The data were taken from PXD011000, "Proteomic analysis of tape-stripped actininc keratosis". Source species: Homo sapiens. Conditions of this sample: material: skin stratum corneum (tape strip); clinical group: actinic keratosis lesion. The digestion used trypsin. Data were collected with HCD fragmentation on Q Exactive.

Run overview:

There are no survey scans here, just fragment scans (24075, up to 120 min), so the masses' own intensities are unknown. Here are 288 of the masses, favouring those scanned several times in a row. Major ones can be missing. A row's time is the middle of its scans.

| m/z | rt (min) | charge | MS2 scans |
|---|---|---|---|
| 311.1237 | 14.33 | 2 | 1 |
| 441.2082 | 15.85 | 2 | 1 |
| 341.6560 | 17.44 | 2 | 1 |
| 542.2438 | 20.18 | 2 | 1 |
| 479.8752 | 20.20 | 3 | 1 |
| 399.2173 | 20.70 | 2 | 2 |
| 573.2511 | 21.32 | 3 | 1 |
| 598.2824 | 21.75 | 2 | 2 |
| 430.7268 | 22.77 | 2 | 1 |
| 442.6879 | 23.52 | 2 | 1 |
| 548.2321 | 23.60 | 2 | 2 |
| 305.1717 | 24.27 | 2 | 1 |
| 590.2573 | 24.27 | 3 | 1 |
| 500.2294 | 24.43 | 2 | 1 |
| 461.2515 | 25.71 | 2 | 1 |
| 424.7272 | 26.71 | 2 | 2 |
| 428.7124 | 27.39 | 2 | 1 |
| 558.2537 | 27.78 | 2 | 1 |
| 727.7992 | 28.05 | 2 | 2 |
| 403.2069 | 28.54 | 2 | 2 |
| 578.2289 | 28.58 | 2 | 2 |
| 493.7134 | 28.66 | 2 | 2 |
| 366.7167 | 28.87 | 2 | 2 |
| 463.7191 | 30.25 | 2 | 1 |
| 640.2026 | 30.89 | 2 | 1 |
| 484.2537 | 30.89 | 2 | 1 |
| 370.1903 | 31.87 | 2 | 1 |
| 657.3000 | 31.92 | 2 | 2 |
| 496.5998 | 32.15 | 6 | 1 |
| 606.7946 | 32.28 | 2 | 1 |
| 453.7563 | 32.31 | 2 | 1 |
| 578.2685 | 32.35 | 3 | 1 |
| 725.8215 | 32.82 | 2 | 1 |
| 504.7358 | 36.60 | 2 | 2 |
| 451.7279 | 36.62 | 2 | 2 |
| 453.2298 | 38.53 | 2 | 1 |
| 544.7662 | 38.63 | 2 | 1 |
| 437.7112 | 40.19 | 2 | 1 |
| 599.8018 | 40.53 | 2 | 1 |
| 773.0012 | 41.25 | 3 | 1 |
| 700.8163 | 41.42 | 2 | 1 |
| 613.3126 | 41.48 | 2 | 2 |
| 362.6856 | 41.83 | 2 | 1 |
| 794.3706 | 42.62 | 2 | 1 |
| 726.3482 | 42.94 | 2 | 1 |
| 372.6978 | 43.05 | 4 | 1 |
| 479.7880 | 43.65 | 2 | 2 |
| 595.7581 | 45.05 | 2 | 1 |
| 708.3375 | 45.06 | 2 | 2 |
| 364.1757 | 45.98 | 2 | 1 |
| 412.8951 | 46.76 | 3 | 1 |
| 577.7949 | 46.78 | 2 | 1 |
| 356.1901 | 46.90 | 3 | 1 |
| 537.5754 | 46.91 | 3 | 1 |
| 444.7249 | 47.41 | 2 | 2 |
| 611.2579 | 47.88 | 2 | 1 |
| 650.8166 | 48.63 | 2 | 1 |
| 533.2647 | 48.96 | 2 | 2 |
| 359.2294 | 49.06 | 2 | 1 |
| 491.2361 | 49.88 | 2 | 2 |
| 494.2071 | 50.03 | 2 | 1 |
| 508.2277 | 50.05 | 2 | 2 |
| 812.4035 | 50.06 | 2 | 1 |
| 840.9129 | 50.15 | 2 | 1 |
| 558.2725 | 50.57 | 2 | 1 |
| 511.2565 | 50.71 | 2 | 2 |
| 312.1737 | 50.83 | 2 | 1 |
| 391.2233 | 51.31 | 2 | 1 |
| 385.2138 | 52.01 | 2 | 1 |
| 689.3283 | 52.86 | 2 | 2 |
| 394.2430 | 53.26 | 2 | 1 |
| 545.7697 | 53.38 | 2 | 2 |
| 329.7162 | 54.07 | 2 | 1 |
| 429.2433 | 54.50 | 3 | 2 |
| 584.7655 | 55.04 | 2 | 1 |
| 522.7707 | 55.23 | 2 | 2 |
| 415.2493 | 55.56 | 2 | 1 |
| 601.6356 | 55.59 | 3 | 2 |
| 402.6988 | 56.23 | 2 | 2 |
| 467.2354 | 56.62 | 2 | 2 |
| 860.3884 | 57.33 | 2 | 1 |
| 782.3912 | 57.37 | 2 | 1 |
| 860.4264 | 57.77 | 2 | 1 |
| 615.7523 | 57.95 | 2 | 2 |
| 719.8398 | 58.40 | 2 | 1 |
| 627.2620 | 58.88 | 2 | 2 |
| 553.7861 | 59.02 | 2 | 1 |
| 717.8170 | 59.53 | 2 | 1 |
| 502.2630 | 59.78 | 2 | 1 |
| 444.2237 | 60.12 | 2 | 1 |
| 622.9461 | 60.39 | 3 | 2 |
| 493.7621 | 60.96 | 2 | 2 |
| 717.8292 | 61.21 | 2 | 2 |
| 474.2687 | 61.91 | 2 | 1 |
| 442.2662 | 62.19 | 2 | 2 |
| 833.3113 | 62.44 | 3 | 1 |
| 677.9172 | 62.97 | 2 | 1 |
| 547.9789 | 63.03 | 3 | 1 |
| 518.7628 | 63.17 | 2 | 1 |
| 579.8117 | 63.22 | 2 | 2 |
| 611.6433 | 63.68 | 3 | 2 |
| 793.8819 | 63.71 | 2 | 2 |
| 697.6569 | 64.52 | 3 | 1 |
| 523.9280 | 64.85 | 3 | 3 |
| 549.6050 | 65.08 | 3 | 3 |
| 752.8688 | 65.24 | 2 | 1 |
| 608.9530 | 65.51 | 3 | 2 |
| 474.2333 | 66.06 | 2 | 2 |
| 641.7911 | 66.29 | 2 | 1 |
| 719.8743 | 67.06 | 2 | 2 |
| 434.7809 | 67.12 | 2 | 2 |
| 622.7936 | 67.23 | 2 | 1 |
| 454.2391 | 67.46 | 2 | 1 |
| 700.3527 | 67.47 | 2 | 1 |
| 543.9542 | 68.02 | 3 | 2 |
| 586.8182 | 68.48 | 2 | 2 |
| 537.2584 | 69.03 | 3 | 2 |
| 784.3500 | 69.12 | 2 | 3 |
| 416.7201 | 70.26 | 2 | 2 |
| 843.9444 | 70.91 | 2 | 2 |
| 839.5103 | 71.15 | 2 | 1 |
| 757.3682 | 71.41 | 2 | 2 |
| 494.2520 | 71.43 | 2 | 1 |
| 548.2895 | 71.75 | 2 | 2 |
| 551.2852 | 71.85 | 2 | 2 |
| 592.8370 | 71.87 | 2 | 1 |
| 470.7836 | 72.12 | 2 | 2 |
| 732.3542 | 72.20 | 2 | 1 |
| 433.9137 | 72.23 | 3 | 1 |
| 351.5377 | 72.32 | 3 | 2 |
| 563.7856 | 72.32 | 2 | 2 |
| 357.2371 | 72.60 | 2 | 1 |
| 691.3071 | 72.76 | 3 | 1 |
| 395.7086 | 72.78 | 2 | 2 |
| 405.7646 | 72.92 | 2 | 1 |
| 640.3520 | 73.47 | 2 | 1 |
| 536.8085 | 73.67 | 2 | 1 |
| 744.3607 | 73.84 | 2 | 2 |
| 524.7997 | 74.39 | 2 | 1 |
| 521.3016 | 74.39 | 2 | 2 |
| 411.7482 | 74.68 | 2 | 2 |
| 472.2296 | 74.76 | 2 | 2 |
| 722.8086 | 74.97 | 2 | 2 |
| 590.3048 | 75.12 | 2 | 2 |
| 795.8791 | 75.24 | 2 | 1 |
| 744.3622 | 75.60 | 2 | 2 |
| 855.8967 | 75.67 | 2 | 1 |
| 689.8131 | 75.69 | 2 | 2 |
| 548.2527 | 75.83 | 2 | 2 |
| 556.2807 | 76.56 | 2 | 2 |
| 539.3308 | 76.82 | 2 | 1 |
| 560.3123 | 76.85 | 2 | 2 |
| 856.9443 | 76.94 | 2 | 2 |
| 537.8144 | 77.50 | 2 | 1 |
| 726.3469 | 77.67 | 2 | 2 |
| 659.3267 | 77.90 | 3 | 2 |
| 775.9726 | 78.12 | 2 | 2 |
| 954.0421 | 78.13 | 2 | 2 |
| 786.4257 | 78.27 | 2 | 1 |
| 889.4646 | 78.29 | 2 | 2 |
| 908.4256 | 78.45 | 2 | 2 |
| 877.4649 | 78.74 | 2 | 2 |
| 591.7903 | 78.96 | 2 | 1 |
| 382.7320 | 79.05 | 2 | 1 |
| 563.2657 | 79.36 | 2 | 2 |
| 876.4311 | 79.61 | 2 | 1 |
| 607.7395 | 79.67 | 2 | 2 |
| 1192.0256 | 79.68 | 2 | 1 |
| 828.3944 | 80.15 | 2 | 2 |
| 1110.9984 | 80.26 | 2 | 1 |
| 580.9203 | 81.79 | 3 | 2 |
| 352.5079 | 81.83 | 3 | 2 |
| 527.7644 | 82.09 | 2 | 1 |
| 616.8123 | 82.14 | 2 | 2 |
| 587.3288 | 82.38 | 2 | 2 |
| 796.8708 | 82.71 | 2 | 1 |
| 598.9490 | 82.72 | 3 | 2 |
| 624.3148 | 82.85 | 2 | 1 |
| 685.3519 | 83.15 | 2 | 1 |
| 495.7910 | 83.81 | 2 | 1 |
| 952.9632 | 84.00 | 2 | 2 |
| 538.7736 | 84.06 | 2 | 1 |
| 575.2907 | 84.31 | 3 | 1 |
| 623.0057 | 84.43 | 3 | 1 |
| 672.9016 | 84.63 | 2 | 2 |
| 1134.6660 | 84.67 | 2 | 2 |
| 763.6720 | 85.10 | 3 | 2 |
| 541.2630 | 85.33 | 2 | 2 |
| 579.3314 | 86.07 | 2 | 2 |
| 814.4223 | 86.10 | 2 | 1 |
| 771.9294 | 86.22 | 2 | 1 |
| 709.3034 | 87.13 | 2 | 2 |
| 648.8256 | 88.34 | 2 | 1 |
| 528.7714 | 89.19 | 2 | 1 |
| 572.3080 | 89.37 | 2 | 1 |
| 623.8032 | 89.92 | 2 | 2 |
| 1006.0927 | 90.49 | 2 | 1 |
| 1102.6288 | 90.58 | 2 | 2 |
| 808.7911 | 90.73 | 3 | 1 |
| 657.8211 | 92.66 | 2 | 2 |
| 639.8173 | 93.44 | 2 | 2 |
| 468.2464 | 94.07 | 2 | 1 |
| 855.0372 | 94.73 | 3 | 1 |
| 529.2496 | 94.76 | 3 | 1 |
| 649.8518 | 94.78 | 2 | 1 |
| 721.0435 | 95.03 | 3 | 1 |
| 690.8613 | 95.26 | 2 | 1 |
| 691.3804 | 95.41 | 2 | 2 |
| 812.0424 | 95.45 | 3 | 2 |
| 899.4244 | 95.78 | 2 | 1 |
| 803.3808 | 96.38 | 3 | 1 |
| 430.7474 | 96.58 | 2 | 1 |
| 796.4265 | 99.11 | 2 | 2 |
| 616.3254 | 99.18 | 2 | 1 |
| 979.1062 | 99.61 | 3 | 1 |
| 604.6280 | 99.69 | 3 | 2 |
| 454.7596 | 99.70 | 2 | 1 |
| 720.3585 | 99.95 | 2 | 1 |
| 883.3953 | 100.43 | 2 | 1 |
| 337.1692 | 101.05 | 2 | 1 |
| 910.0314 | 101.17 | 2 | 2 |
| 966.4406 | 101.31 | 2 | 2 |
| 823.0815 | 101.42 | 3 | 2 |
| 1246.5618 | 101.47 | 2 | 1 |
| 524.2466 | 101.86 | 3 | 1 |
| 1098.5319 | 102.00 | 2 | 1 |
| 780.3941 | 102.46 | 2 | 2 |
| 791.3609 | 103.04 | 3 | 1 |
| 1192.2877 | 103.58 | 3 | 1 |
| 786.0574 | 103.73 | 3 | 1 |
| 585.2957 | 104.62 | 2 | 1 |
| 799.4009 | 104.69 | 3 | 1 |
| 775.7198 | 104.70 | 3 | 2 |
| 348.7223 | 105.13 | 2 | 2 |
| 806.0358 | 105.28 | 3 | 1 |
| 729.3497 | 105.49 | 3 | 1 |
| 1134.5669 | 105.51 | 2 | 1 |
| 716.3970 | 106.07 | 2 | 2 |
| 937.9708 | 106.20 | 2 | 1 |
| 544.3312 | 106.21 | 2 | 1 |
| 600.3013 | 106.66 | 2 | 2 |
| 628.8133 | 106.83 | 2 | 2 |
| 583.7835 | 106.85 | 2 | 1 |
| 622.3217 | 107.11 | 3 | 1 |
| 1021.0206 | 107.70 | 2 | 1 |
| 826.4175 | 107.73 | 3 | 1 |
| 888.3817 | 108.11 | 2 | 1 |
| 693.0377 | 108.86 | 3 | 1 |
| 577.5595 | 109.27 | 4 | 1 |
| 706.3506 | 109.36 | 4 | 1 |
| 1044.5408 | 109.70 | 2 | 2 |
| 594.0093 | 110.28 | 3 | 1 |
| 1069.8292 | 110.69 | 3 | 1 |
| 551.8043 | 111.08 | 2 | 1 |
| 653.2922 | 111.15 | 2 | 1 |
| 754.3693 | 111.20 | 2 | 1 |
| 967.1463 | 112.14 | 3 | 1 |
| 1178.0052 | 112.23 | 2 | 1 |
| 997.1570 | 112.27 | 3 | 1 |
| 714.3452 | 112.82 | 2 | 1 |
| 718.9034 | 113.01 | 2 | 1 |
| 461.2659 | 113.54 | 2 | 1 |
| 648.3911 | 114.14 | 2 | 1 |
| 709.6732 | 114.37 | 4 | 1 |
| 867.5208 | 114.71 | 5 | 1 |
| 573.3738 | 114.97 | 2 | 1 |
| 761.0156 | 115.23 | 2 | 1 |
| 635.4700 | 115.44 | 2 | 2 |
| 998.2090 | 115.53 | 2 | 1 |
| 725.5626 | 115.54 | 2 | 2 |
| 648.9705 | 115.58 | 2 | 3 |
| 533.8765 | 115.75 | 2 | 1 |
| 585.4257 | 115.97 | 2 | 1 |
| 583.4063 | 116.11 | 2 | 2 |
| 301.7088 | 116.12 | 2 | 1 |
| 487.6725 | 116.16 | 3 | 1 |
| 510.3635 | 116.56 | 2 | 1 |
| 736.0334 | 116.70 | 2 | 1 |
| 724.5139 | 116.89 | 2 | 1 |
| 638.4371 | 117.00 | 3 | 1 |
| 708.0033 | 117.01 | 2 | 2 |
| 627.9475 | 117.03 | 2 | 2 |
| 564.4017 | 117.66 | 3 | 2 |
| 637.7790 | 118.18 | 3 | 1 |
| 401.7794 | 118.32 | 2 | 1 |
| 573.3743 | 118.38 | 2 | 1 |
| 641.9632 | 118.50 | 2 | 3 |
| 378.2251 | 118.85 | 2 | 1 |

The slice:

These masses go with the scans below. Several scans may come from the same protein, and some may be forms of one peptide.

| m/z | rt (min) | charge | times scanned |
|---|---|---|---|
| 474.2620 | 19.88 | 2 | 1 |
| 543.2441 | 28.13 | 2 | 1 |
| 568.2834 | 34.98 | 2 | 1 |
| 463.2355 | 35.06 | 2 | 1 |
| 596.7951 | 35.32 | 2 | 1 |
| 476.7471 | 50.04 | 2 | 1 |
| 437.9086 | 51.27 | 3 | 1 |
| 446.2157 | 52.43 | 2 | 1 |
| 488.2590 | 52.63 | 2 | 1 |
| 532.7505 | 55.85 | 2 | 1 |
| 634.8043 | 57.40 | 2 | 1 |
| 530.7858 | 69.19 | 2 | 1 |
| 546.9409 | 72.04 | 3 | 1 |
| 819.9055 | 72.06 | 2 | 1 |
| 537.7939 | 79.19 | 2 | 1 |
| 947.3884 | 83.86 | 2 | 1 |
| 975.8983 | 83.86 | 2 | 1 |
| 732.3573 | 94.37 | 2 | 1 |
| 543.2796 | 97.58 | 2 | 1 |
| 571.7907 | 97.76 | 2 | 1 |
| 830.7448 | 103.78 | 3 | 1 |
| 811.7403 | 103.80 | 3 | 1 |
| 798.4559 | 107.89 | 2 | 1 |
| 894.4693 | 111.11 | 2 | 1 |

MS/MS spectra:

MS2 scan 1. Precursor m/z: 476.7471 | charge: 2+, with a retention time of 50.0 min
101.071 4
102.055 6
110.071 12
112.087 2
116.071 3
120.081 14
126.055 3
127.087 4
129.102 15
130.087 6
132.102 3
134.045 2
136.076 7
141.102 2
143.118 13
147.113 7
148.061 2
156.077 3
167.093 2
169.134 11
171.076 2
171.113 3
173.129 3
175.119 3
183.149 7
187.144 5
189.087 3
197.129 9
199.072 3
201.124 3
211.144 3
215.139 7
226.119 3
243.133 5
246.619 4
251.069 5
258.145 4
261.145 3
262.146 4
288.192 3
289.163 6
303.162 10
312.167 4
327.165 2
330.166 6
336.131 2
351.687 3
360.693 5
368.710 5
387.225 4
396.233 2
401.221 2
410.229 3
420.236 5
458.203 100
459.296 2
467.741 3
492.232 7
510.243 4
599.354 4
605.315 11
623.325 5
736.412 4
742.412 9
Fragment ions: a1 at 102.055, Imm-H at 110.071, Imm-R-NH3 at 112.087, y1 at 134.045, a2 at 189.087, b2-H2O at 199.072, b4-H2O²⁺ at 246.619, b5-H2O²⁺ at 303.162, b5²⁺ at 312.167, y3 at 330.166, b3-H2O at 336.131, b6-H2O²⁺ at 351.687, b6²⁺ at 360.693, y6²⁺ at 368.710, b7-H2O²⁺ at 401.221, b7²⁺ at 410.229, precursor-H2O²⁺ at 467.741, b4-H2O at 492.232, b4 at 510.243, y5 at 599.354, b5-H2O at 605.315, b5 at 623.325, y6 at 736.412
Suggested sequence: ESHRLPVD
P(correct): 99%
Protein: Desmoplakin (DSP, P15924)

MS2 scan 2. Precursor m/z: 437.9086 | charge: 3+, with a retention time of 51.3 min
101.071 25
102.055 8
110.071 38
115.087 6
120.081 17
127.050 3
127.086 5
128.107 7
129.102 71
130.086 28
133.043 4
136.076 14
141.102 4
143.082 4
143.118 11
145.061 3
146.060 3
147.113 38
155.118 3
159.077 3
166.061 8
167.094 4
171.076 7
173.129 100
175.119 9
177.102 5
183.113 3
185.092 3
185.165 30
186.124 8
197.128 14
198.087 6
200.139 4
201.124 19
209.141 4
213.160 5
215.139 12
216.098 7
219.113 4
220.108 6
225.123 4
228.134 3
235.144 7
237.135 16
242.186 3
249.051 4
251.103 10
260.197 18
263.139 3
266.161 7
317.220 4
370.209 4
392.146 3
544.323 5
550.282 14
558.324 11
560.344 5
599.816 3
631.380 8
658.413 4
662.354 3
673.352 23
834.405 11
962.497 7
Fragment ions: Imm-E at 102.055, Imm-H at 110.071, y1-H2O at 129.102, y1-NH3 at 130.086, Imm-C(cam) at 133.043, y1 at 147.113, a2 at 185.165, b2 at 213.160, y2-H2O at 242.186, y2 at 260.197, y9²⁺ at 550.282, y10²⁺ at 599.816, y5 at 662.354, y7 at 834.405, y8 at 962.497
Suggested sequence: IVHKGDEC[+57.0215]ILK
P(correct): 99%
Protein: Desmoplakin (DSP, P15924)

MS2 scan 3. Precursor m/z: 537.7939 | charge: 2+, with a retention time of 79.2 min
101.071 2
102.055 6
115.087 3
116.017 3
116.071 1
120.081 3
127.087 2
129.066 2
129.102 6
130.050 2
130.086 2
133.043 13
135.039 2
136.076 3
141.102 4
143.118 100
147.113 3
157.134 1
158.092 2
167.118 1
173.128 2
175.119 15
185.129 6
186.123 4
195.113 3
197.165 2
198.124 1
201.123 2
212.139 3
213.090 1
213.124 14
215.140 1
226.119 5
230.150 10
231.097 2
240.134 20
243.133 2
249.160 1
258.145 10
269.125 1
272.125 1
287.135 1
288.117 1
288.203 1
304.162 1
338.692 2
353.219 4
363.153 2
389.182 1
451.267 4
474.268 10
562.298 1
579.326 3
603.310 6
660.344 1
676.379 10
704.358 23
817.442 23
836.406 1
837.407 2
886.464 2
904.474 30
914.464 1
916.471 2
Fragment ions: Imm-E at 102.055, a1 at 143.118, y1-NH3 at 158.092, SI-CO internal at 173.128, y1 at 175.119, SI internal at 201.123, IT internal at 215.140, a2 at 230.150, TE internal at 231.097, b2-H2O at 240.134, IE internal at 243.133, b2 at 258.145, y2-NH3 at 287.135, TEG internal at 288.117, y2 at 304.162, b3-H2O at 353.219, y4 at 474.268, y5 at 603.310, y6 at 704.358, y7 at 817.442, y8-H2O at 886.464, y8 at 904.474
Suggested sequence: [+57.0215]-ISITEGIER
P(correct): 85%
Protein: Desmoplakin (DSP, P15924)

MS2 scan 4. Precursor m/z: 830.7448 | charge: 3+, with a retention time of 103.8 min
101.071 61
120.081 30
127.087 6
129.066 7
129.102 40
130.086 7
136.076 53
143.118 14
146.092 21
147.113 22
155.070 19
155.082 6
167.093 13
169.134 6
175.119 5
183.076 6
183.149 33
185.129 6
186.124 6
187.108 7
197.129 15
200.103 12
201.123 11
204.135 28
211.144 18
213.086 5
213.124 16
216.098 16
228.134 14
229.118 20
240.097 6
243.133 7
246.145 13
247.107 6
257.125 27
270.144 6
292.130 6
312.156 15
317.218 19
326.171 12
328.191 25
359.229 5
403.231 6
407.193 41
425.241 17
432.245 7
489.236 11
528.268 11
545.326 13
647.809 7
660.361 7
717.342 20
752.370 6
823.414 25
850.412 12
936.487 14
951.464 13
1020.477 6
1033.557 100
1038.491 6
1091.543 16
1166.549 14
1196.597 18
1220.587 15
Fragment ions: a1 at 101.071, b1 at 129.066, y1-H2O at 129.102, y1-NH3 at 130.086, Imm-Y at 136.076, y1 at 147.113, PL-CO internal at 183.149, y2-H2O at 186.124, y2-NH3 at 187.108, DL-CO internal at 201.123, y2 at 204.135, PL internal at 211.144, SQ internal at 216.098, DL internal at 229.118, b2-NH3 at 240.097, b2 at 257.125, QY internal at 292.130, y3 at 317.218, y4 at 432.245, PLYD internal at 489.236, y5 at 545.326, b11²⁺ at 647.809, y6 at 660.361, PLYDLD internal at 717.342, y7 at 823.414, b7 at 850.412, y8 at 936.487, b8 at 951.464, b9-H2O at 1020.477, y9 at 1033.557, b9 at 1038.491, b10 at 1166.549, y10 at 1196.597
Suggested sequence: [+57.0215]-AQQIHSQTSQQYPLYDLDLGK
P(correct): 60%
Competing matches: AQQIH[+57.0215]SQTSQQYPLYDLDLGK [20%]
Protein: Desmoplakin (DSP, P15924), if the peptide is right

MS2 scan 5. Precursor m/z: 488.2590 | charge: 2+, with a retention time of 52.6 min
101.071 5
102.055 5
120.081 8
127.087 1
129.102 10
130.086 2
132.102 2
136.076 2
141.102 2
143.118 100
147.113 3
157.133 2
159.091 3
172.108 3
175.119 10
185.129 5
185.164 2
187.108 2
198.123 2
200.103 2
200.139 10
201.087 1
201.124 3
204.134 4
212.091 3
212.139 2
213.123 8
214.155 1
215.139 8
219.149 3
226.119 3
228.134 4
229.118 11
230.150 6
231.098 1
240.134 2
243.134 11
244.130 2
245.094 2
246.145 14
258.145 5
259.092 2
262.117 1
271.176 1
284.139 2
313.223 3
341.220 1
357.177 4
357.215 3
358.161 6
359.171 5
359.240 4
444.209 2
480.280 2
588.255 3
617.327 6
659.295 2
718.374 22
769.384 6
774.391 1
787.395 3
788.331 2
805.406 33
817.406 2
Fragment ions: none made
Suggested sequence: unidentified

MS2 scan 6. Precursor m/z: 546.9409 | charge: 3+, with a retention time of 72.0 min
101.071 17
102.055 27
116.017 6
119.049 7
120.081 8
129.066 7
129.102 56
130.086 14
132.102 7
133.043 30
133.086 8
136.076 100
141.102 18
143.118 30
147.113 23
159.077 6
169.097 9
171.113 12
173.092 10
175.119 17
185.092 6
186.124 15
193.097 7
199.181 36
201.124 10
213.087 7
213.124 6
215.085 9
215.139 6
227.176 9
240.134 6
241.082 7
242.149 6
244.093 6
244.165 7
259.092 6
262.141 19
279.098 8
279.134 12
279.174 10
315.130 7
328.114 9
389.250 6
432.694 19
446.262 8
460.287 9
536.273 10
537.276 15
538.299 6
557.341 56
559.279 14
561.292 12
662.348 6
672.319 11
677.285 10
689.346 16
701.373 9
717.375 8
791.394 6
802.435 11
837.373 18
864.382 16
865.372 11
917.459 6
Fragment ions: Imm-Q at 101.071, y1-H2O at 129.102, y1-NH3 at 130.086, Imm-Y at 136.076, y1 at 147.113, b1 at 186.124, y2 at 262.141, QDA internal at 315.130, y4 at 446.262, b5 at 559.279, y5 at 561.292, y6-NH3 at 672.319, y6 at 689.346, y7 at 802.435, b7 at 837.373, y8 at 917.459
Suggested sequence: [+57.0215]-KTGSQYDIQDAIDK
P(correct): 85%
Protein: Desmoplakin (DSP, P15924)

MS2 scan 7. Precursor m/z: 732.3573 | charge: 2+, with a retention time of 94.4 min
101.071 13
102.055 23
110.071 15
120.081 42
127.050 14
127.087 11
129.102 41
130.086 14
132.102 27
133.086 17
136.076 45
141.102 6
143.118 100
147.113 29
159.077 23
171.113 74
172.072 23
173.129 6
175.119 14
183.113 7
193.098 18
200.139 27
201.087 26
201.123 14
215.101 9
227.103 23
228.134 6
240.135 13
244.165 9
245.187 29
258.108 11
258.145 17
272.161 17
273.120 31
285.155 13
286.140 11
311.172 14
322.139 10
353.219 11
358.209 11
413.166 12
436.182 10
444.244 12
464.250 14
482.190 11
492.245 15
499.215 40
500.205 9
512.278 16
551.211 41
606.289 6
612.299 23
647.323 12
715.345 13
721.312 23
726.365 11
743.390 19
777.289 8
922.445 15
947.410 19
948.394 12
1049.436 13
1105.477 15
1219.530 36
Fragment ions: Imm-E at 102.055, y1 at 132.102, Imm-Y at 136.076, a2 at 143.118, b2 at 171.113, VTG-H2O internal at 240.135, a3 at 244.165, y2 at 245.187, VTG internal at 258.145, b3 at 272.161, TGN internal at 273.120, GNI internal at 285.155, b4-H2O at 311.172, TGY internal at 322.139, TGYN internal at 436.182, a5 at 464.250, b5 at 492.245, PETGN internal at 499.215, b6 at 606.289, PETGNI internal at 612.299, b7 at 721.312, y7-NH3 at 726.365, y7 at 743.390, b9 at 947.410, b11 at 1105.477, b12 at 1219.530
Suggested sequence: AVTGYNDPETGNII
P(correct): 99%
Protein: Desmoplakin (DSP, P15924)

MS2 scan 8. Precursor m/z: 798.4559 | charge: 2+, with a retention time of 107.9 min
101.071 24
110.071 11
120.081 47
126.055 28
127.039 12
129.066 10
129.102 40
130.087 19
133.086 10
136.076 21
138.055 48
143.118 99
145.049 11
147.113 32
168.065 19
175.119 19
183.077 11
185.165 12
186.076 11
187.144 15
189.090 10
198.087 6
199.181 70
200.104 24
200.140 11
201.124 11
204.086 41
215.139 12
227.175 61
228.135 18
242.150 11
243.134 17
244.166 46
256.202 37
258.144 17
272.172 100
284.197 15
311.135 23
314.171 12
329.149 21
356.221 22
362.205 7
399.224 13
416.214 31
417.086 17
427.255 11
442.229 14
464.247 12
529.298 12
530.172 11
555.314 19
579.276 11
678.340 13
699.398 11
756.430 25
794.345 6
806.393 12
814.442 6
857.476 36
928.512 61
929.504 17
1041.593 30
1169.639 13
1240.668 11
Fragment ions: Imm-Q at 101.071, y1-H2O at 129.102, y1-NH3 at 130.087, y1 at 147.113, a2 at 199.181, b2 at 227.175, GGI internal at 228.135, y2 at 244.166, GII internal at 284.197, LEA internal at 314.171, b3 at 356.221, IID[+57.0215] internal at 399.224, y3 at 416.214, b4 at 427.255, LEAQ internal at 442.229, y4 at 529.298, b5 at 555.314, y6 at 699.398, y7 at 756.430, y8 at 857.476, y9 at 928.512, y10 at 1041.593, y11 at 1169.639
Suggested sequence: LLEAQIATGGIID[+57.0215]PK
P(correct): 90%
Protein: Desmoplakin (DSP, P15924)

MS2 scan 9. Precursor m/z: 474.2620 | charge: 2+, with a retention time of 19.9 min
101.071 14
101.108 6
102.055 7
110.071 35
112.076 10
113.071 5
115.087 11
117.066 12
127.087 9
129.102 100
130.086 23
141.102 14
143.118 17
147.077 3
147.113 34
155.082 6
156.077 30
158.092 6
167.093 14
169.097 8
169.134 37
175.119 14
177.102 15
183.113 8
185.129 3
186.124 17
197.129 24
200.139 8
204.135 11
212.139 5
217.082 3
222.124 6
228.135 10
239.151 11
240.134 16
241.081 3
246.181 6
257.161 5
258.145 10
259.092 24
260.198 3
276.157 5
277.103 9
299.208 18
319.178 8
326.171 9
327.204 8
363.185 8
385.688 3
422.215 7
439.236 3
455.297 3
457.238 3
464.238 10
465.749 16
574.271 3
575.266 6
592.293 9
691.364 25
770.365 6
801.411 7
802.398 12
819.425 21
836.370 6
Fragment ions: Imm-Q at 101.071, a1 at 101.108, y1-H2O at 129.102, y1-NH3 at 130.086, y1 at 147.113, b2-H2O at 239.151, b2-NH3 at 240.134, b2 at 257.161, y2-H2O at 258.145, y2 at 276.157, y3 at 363.185, QVQT internal at 457.238, y4 at 464.238, precursor-NH3²⁺ at 465.749, y5-NH3 at 575.266, y5 at 592.293, y6 at 691.364, b7 at 801.411, y7-NH3 at 802.398, y7 at 819.425
Suggested sequence: KQVQTSQ[+0.9840]K
P(correct): 99%
Protein: Desmoplakin (DSP, P15924)

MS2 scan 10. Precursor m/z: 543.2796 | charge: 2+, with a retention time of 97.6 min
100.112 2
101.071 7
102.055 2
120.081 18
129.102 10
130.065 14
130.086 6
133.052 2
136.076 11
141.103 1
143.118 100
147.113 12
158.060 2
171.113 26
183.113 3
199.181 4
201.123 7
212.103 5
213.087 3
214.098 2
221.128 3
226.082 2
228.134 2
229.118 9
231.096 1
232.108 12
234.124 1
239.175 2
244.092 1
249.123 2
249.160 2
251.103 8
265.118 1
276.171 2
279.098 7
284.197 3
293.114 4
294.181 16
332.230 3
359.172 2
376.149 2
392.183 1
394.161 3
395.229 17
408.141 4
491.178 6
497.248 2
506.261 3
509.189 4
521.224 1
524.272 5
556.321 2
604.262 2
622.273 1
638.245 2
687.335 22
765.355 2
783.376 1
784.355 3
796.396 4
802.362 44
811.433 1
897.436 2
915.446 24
Fragment ions: Imm-E at 102.055, Imm-F at 120.081, y1-H2O at 129.102, y1-NH3 at 130.086, Imm-Y at 136.076, a2 at 143.118, y1 at 147.113, b2 at 171.113, ID-CO internal at 201.123, ET-H2O internal at 213.087, TF-CO internal at 221.128, ID internal at 229.118, ET internal at 231.096, TF internal at 249.123, DY-CO internal at 251.103, YE-CO internal at 265.118, y2-H2O at 276.171, DY internal at 279.098, b3 at 284.197, YE internal at 293.114, y2 at 294.181, YET-H2O internal at 376.149, IDY internal at 392.183, YET internal at 394.161, y3 at 395.229, DYE internal at 408.141, y4-H2O at 506.261, DYET internal at 509.189, IDYE internal at 521.224, y4 at 524.272, y5 at 687.335, y6-H2O at 784.355, y6 at 802.362, y7-H2O at 897.436, y7 at 915.446
Suggested sequence: GLIDYETFK
P(correct): 99%
Protein: Desmoplakin (DSP, P15924)

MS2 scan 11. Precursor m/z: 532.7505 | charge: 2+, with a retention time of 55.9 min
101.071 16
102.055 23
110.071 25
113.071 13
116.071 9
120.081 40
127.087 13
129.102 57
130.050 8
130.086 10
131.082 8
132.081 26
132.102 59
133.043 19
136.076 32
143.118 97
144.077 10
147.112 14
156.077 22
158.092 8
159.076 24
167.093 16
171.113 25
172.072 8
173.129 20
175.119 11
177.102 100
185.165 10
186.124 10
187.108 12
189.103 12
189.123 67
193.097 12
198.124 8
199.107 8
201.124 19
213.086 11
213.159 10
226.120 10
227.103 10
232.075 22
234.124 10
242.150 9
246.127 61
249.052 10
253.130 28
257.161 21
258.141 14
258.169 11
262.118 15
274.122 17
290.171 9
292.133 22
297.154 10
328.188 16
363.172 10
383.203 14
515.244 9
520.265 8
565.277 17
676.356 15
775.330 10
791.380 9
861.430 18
Fragment ions: Imm-E at 102.055, y1 at 132.102, a1 at 133.043, y2-H2O at 171.113, y2 at 189.123, a2 at 246.127, b2 at 274.122, y3 at 290.171, b6 at 775.330, y7 at 791.380
Suggested sequence: C[+57.0215]IKDEETGL
P(correct): 95%
Protein: Desmoplakin (DSP, P15924)

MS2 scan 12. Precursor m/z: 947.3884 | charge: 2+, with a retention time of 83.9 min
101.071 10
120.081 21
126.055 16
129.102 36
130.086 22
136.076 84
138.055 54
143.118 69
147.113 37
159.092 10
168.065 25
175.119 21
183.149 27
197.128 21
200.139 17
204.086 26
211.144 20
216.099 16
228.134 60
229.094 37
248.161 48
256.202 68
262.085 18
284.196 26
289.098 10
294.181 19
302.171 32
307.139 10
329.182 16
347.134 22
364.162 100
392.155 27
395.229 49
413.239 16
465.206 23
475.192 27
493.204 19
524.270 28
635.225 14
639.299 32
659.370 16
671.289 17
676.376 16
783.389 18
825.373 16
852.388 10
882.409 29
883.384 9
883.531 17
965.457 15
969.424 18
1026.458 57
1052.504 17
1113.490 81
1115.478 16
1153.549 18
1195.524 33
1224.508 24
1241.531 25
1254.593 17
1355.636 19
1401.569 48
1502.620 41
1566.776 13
Fragment ions: Imm-Q at 101.071, Imm-F at 120.081, y1-H2O at 129.102, y1-NH3 at 130.086, Imm-Y at 136.076, y1 at 147.113, Imm-W at 159.092, QS internal at 216.099, b4 at 229.094, y2 at 248.161, TC[+57.0215] internal at 262.085, C[+57.0215]Q internal at 289.098, a5 at 364.162, b5 at 392.155, y3 at 395.229, a6 at 465.206, b6-H2O at 475.192, b6 at 493.204, y4 at 524.270, b7-H2O at 635.225, y5 at 639.299, y6 at 825.373, y7 at 882.409, y8 at 969.424, y9 at 1026.458, y10 at 1113.490, y11-NH3 at 1224.508, y11 at 1241.531, y12 at 1401.569, y13 at 1502.620
Suggested sequence: GGGGYTC[+57.0215]QSGSGWDEFTK
P(correct): 99%
Protein: Desmoplakin (DSP, P15924)

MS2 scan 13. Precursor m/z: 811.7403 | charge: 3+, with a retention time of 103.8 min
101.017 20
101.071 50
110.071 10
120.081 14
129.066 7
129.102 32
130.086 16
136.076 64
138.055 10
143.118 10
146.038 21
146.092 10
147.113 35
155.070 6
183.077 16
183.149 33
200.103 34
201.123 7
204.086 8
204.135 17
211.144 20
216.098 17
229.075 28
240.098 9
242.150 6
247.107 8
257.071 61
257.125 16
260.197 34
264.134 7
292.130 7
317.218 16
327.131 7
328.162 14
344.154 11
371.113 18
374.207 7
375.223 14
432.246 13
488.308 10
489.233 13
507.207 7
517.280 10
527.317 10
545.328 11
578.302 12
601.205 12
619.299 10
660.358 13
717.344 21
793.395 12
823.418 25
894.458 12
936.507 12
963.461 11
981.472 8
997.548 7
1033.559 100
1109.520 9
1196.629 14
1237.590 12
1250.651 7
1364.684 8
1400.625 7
Fragment ions: Imm-Q at 101.071, Imm-H at 110.071, y1-H2O at 129.102, y1-NH3 at 130.086, Imm-Y at 136.076, y1 at 147.113, b2-NH3 at 183.077, PL-CO internal at 183.149, b2 at 200.103, y2 at 204.135, PL internal at 211.144, SQ internal at 216.098, QI internal at 242.150, QQ internal at 257.125, QY-CO internal at 264.134, QY internal at 292.130, y3 at 317.218, b3 at 328.162, SQQ internal at 344.154, YPL internal at 374.207, y4 at 432.246, PLYD internal at 489.233, YDLD internal at 507.207, y9²⁺ at 517.280, y5-H2O at 527.317, y5 at 545.328, b5 at 578.302, b11²⁺ at 619.299, y6 at 660.358, PLYDLD internal at 717.344, b7 at 793.395, y7 at 823.418, y8 at 936.507, b9-H2O at 963.461, b9 at 981.472, y9 at 1033.559, b10 at 1109.520, y10 at 1196.629, b11 at 1237.590
Suggested sequence: AQQIHSQTSQQYPLYDLDLGK
P(correct): 99%
Protein: Desmoplakin (DSP, P15924)

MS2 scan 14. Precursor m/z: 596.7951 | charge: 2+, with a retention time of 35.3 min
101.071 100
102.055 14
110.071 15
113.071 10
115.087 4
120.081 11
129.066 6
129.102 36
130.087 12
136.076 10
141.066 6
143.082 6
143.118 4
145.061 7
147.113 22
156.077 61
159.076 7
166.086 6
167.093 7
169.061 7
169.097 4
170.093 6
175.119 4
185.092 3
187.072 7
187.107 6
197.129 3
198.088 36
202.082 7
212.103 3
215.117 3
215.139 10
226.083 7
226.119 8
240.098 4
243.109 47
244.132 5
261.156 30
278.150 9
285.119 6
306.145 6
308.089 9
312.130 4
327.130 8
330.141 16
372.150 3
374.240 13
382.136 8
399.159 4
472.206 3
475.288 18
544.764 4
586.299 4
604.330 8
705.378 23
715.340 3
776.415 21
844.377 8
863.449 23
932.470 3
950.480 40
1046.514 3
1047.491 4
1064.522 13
Fragment ions: a1 at 101.071, Imm-E at 102.055, b1 at 129.066, y1-H2O at 129.102, y1-NH3 at 130.087, SA-H2O internal at 141.066, y1 at 147.113, SA internal at 159.076, TI-H2O internal at 197.129, NS internal at 202.082, a2 at 215.117, TI internal at 215.139, b2-NH3 at 226.083, b2 at 243.109, y2-NH3 at 244.132, y2 at 261.156, b3-H2O at 312.130, b3 at 330.141, y3 at 374.240, b4-H2O at 399.159, y4 at 475.288, y5 at 604.330, y6 at 705.378, y7 at 776.415, y8 at 863.449, y9-H2O at 932.470, y9 at 950.480, y10-H2O at 1046.514, y10-NH3 at 1047.491, y10 at 1064.522
Suggested sequence: [+57.0215]-ANSSATETINK
P(correct): 70%
Protein: Desmoplakin (DSP, P15924), if the peptide is right

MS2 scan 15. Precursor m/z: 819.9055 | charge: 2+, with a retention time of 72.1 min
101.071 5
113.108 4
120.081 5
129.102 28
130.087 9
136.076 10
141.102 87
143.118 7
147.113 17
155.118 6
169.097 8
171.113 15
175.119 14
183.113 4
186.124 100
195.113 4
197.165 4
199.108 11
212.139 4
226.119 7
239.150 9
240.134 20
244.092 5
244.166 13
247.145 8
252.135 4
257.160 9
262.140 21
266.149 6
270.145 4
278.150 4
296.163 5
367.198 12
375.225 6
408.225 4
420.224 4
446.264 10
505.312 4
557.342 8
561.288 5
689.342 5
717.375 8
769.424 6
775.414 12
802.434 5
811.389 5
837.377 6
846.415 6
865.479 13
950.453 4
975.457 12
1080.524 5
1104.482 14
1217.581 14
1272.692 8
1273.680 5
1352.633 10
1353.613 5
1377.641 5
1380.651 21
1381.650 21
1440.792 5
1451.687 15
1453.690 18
The same neutral mass as scan 6, in a different charge state and at about the same time. Shared peaks include that scan's b1, b7, y1, y2, y4, y5, y6 and y7.
Fragment ions: Imm-Q at 101.071, y1-H2O at 129.102, y1-NH3 at 130.087, Imm-Y at 136.076, y1 at 147.113, b1 at 186.124, y2 at 262.140, b2-NH3 at 270.145, y3 at 375.225, y4 at 446.264, y5 at 561.288, y6 at 689.342, y7 at 802.434, precursor-NH3²⁺ at 811.389, b7 at 837.377, b8 at 950.453, y9 at 1080.524, y12 at 1352.633, y13 at 1453.690
Suggested sequence: [+57.0215]-KTGSQYDIQDAIDK
P(correct): 85%
Protein: Desmoplakin (DSP, P15924)

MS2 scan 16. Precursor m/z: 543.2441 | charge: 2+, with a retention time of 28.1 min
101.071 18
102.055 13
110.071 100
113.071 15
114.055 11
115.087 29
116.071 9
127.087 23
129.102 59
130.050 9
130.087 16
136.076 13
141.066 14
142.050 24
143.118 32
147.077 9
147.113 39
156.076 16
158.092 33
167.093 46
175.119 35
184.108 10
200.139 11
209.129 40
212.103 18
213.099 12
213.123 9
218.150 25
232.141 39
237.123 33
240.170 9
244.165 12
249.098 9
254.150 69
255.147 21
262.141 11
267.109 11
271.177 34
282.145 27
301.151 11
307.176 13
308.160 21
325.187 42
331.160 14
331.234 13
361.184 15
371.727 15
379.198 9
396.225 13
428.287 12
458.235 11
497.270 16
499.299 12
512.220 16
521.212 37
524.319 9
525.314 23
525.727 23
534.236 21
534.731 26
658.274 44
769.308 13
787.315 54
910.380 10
Fragment ions: Imm-Q at 101.071, Imm-E at 102.055, Imm-H at 110.071, a1 at 158.092, y1 at 175.119, y2 at 232.141, a2 at 271.177, b2-NH3 at 282.145, y3 at 361.184, y4 at 521.212, precursor-H2O²⁺ at 534.236, precursor-NH3²⁺ at 534.731, y5 at 658.274, y6-H2O at 769.308, y6 at 787.315
Suggested sequence: [+57.0215]-QIEHC[+57.0215]EGR
P(correct): 50%
Protein: Desmoplakin (DSP, P15924), if the peptide is right

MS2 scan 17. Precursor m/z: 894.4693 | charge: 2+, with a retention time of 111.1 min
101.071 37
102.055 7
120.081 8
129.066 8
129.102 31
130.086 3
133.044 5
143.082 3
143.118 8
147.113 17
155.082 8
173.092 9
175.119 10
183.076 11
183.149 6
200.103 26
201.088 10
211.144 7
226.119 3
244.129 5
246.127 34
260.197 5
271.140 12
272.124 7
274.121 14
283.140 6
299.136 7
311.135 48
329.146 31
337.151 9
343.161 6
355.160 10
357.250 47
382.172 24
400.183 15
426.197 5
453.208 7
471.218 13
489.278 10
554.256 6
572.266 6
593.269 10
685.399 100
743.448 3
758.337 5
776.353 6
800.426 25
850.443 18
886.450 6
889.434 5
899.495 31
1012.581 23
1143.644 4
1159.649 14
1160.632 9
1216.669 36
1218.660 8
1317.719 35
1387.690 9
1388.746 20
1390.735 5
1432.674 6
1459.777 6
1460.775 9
Fragment ions: Imm-Q at 101.071, a1 at 102.055, Imm-F at 120.081, AA internal at 143.082, a2 at 173.092, y1 at 175.119, b2-H2O at 183.076, AQ internal at 200.103, b2 at 201.088, AAT-H2O internal at 226.119, AAT internal at 244.129, AQA internal at 271.140, b3-H2O at 311.135, b3 at 329.146, b4-H2O at 382.172, b4 at 400.183, b5-H2O at 453.208, b5 at 471.218, y4 at 489.278, b6-H2O at 554.256, b6 at 572.266, y6 at 685.399, b8 at 776.353, y7 at 800.426, b9 at 889.434, y8 at 899.495, y9 at 1012.581, y10 at 1159.649, y11 at 1216.669, y12 at 1317.719, y13 at 1388.746, y14 at 1459.777, y14 M+1 at 1460.775
Suggested sequence: EAQAATGFIVDPVSNLR
P(correct): 99%
Protein: Desmoplakin (DSP, P15924)

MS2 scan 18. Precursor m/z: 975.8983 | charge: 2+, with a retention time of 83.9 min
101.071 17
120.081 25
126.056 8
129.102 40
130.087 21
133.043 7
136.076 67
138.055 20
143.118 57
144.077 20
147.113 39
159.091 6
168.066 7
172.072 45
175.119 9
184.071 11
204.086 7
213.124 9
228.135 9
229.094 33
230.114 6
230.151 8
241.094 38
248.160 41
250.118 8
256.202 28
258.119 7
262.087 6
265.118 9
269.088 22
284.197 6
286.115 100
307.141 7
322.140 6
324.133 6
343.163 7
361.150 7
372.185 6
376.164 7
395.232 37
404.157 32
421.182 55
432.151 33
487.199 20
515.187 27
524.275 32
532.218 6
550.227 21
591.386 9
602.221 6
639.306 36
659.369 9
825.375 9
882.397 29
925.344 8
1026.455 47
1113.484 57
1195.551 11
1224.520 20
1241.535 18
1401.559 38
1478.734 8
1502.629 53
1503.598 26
Relative to scan 12, this peptide measures about 57.02 Da heavier. Recurring here: that scan's y5, y6, y7, y9, y10, y11, y12 and y13. Shifted by that mass: scan 12's b4 to 286.115, b6 to 550.227.
Fragment ions: Imm-Q at 101.071, Imm-F at 120.081, y1-H2O at 129.102, y1-NH3 at 130.087, Imm-C(cam) at 133.043, Imm-Y at 136.076, a2 at 144.077, y1 at 147.113, Imm-W at 159.091, b2 at 172.072, b3 at 229.094, y2-H2O at 230.151, y2 at 248.160, a4 at 258.119, TC[+57.0215] internal at 262.087, YT internal at 265.118, b4 at 286.115, GYT internal at 322.140, y3 at 395.232, y4 at 524.275, b6-H2O at 532.218, b6 at 550.227, y5 at 639.306, y6 at 825.375, y7 at 882.397, b9 at 925.344, y9 at 1026.455, y10 at 1113.484, y11-NH3 at 1224.520, y11 at 1241.535, y12 at 1401.559, y13 at 1502.629
Suggested sequence: [+57.0215]-GGGGYTC[+57.0215]QSGSGWDEFTK
P(correct): 60%
Protein: Desmoplakin (DSP, P15924), if the peptide is right

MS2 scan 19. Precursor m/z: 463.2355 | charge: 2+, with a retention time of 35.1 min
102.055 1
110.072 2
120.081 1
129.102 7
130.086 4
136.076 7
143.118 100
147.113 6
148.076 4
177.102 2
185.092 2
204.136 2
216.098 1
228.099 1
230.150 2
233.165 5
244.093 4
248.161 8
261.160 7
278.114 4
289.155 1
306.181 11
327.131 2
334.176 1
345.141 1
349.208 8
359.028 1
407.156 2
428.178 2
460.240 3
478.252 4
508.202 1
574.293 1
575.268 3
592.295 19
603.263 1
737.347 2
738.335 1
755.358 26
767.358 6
Fragment ions: Imm-E at 102.055, y1-H2O at 129.102, y1-NH3 at 130.086, Imm-Y at 136.076, a2 at 143.118, y1 at 147.113, NE-CO internal at 216.098, y2-H2O at 230.150, NE internal at 244.093, y2 at 248.161, YN internal at 278.114, a3 at 306.181, NET-H2O internal at 327.131, b3 at 334.176, NET internal at 345.141, y3 at 349.208, YNE internal at 407.156, y4-H2O at 460.240, y4 at 478.252, YNET internal at 508.202, y5-NH3 at 575.268, y5 at 592.295, y6-H2O at 737.347, y6-NH3 at 738.335, y6 at 755.358
Suggested sequence: GIYNETTK
P(correct): 99%
Protein: Desmoplakin (DSP, P15924)

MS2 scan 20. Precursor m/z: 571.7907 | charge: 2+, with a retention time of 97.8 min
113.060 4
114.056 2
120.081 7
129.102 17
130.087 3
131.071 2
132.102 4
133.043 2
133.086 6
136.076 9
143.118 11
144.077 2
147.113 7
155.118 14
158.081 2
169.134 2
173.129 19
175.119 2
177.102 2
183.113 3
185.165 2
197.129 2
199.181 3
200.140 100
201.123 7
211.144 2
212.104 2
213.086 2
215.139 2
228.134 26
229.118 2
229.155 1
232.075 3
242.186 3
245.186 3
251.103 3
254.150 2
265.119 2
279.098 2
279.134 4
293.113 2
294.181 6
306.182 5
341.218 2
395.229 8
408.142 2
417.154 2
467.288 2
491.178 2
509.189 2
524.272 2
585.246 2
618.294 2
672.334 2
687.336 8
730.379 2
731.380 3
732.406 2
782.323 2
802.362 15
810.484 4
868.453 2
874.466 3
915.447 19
Against scan 10, the neutral mass is about 57.02 Da heavier. Shared peaks include scan 10's y1, y2, y3, y4, y5, y6 and y7. Shifted by that mass: that scan's b2 to 228.134, b3 to 341.218.
Fragment ions: Imm-F at 120.081, y1-H2O at 129.102, y1-NH3 at 130.087, Imm-Y at 136.076, y1 at 147.113, a2 at 200.140, ID-CO internal at 201.123, b2 at 228.134, ID internal at 229.118, DY-CO internal at 251.103, YE-CO internal at 265.119, DY internal at 279.098, YE internal at 293.113, y2 at 294.181, b3 at 341.218, y3 at 395.229, DYE internal at 408.142, DYET internal at 509.189, y4 at 524.272, y5 at 687.336, y6 at 802.362, y7 at 915.447
Suggested sequence: [+57.0215]-GLIDYETFK
P(correct): 65%
Protein: Desmoplakin (DSP, P15924), if the peptide is right

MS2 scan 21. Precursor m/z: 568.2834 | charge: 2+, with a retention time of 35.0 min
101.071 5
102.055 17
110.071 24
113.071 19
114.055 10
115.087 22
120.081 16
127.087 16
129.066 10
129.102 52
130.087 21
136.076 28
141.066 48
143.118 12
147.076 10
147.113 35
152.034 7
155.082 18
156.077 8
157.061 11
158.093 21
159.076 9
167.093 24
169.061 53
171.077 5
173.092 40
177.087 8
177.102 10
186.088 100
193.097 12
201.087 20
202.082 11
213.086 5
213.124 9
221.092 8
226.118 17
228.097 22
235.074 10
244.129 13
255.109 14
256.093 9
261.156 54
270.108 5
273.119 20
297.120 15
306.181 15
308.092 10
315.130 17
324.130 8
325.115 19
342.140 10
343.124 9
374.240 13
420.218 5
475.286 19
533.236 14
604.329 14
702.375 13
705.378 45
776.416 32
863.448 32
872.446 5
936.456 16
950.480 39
Fragment ions: Imm-E at 102.055, y1-H2O at 129.102, y1-NH3 at 130.087, SA-H2O internal at 141.066, y1 at 147.113, AT-H2O internal at 155.082, a2 at 158.093, SA internal at 159.076, b2-NH3 at 169.061, AT internal at 173.092, b2 at 186.088, NS internal at 202.082, y2-NH3 at 244.129, b3-H2O at 255.109, b3-NH3 at 256.093, y2 at 261.156, b3 at 273.119, b4-H2O at 342.140, b4-NH3 at 343.124, y3 at 374.240, y4 at 475.286, y5 at 604.329, y6 at 705.378, y7 at 776.416, y8 at 863.448, y9 at 950.480
Suggested sequence: ANSSATETINK
P(correct): 99%
Protein: Desmoplakin (DSP, P15924)

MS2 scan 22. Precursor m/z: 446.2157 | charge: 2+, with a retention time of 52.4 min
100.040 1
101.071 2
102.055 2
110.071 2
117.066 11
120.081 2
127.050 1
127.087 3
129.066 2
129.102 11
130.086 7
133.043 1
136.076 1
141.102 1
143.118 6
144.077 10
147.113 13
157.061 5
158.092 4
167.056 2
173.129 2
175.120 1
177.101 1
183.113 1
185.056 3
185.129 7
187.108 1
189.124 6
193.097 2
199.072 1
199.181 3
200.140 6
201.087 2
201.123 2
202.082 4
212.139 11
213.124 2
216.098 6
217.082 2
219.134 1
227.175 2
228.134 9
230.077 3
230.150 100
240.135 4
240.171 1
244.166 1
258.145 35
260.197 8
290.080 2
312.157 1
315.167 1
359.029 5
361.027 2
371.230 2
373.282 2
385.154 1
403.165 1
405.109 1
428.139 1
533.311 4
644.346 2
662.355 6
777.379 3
Fragment ions: Imm-E at 102.055, y1-H2O at 129.102, y1-NH3 at 130.086, Imm-C(cam) at 133.043, y1 at 147.113, a2 at 202.082, b2 at 230.077, y2 at 260.197, y3 at 373.282, y4 at 533.311, y5-H2O at 644.346, y5 at 662.355, y6 at 777.379
Suggested sequence: [+57.0215]-GDEC[+57.0215]ILK
P(correct): 40%
Protein: Desmoplakin (DSP, P15924), if the peptide is right

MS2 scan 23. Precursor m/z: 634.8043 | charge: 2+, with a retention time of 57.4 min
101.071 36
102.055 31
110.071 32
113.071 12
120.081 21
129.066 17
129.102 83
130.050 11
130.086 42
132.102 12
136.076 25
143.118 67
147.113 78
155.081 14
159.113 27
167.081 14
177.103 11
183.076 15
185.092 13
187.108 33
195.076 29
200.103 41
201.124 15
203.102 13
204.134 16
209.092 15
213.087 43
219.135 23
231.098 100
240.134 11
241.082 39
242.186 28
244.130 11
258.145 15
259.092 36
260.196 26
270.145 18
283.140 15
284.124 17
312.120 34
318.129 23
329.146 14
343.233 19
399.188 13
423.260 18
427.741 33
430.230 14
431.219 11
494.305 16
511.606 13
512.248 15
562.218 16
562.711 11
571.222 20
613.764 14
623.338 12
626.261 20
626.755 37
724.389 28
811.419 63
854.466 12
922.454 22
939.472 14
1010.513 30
Fragment ions: Imm-Q at 101.071, a1 at 102.055, y1-H2O at 129.102, y1-NH3 at 130.086, Imm-Y at 136.076, y1 at 147.113, a2 at 231.098, b2-H2O at 241.082, y2-H2O at 242.186, b2 at 259.092, y2 at 260.196, b3-H2O at 312.120, STE internal at 318.129, EAQ internal at 329.146, y3 at 423.260, y5 at 623.338, y6 at 724.389, y7 at 811.419, y8-NH3 at 922.454, y8 at 939.472, y9 at 1010.513
Suggested sequence: EEAQSTEAYLK
P(correct): 99%
Protein: Desmoplakin (DSP, P15924)

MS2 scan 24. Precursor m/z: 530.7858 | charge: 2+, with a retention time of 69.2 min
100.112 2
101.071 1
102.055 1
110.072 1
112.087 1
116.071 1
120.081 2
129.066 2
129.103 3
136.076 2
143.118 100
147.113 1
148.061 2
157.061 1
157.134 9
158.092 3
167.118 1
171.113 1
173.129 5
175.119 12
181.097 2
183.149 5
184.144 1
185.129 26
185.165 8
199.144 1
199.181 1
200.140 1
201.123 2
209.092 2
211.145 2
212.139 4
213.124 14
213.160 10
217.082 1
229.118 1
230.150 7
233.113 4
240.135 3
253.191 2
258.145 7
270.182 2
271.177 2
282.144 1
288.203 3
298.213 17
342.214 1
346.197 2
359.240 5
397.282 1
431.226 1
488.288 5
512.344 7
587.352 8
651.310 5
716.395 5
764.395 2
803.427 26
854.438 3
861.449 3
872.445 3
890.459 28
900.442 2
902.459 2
Fragment ions: Imm-E at 102.055, Imm-R-NH3 at 112.087, a1 at 143.118, AL-CO internal at 157.134, y1-NH3 at 158.092, b1 at 171.113, y1 at 175.119, AL internal at 185.129, EV-CO internal at 201.123, SE internal at 217.082, EV internal at 229.118, a2 at 230.150, b2-H2O at 240.135, b2 at 258.145, y2-NH3 at 271.177, y2 at 288.203, y3-NH3 at 342.214, y3 at 359.240, y4 at 488.288, y5 at 587.352, y6 at 716.395, y7 at 803.427, y8-H2O at 872.445, y8 at 890.459
Suggested sequence: [+57.0215]-LSSEVEALR
P(correct): 85%
Protein: Desmoplakin (DSP, P15924)

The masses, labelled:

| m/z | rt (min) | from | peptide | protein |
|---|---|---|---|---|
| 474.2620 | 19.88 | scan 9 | KQVQTSQ[+0.9840]K | DSP |
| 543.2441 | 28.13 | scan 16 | [+57.0215]-QIEHC[+57.0215]EGR (uncertain) | DSP, if the peptide is right |
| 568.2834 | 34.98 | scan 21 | ANSSATETINK | DSP |
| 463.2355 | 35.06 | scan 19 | GIYNETTK | DSP |
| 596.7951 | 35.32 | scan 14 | [+57.0215]-ANSSATETINK (uncertain) | DSP, if the peptide is right |
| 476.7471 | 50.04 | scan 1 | ESHRLPVD | DSP |
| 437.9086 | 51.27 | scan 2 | IVHKGDEC[+57.0215]ILK | DSP |
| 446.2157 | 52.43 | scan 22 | [+57.0215]-GDEC[+57.0215]ILK (only a guess) | DSP, if the peptide is right |
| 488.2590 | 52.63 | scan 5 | unlabelled | - |
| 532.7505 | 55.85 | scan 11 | C[+57.0215]IKDEETGL | DSP |
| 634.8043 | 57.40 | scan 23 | EEAQSTEAYLK | DSP |
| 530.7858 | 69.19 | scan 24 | [+57.0215]-LSSEVEALR | DSP |
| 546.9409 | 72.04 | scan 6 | [+57.0215]-KTGSQYDIQDAIDK | DSP |
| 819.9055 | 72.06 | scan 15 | [+57.0215]-KTGSQYDIQDAIDK | DSP |
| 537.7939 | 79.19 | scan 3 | [+57.0215]-ISITEGIER | DSP |
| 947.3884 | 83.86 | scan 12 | GGGGYTC[+57.0215]QSGSGWDEFTK | DSP |
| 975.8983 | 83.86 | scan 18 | [+57.0215]-GGGGYTC[+57.0215]QSGSGWDEFTK (uncertain) | DSP, if the peptide is right |
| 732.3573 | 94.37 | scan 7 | AVTGYNDPETGNII | DSP |
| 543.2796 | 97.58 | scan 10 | GLIDYETFK | DSP |
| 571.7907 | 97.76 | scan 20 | [+57.0215]-GLIDYETFK (uncertain) | DSP, if the peptide is right |
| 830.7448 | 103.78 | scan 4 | [+57.0215]-AQQIHSQTSQQYPLYDLDLGK (uncertain) | DSP, if the peptide is right |
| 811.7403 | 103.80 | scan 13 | AQQIHSQTSQQYPLYDLDLGK | DSP |
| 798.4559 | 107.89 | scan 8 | LLEAQIATGGIID[+57.0215]PK | DSP |
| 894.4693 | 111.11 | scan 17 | EAQAATGFIVDPVSNLR | DSP |

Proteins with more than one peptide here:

- Scans 1, 2, 3, 6, 7, 8, 9, 10, 11, 12, 13, 15, 17, 19, 21, 23 and 24: 16 peptides of Desmoplakin (DSP, P15924). These scans cover residues 168-185, 383-393, 475-485, 835-855, 1517-1527, 1657-1665, 2262-2269, 2293-2309, 2335-2348, 2367-2389, 2433-2441, 2451-2458, 2486-2494, 2523-2536 and 2631-2639 of its 2871 residues. Scans 4, 14, 16, 18, 20 and 22 may belong here too.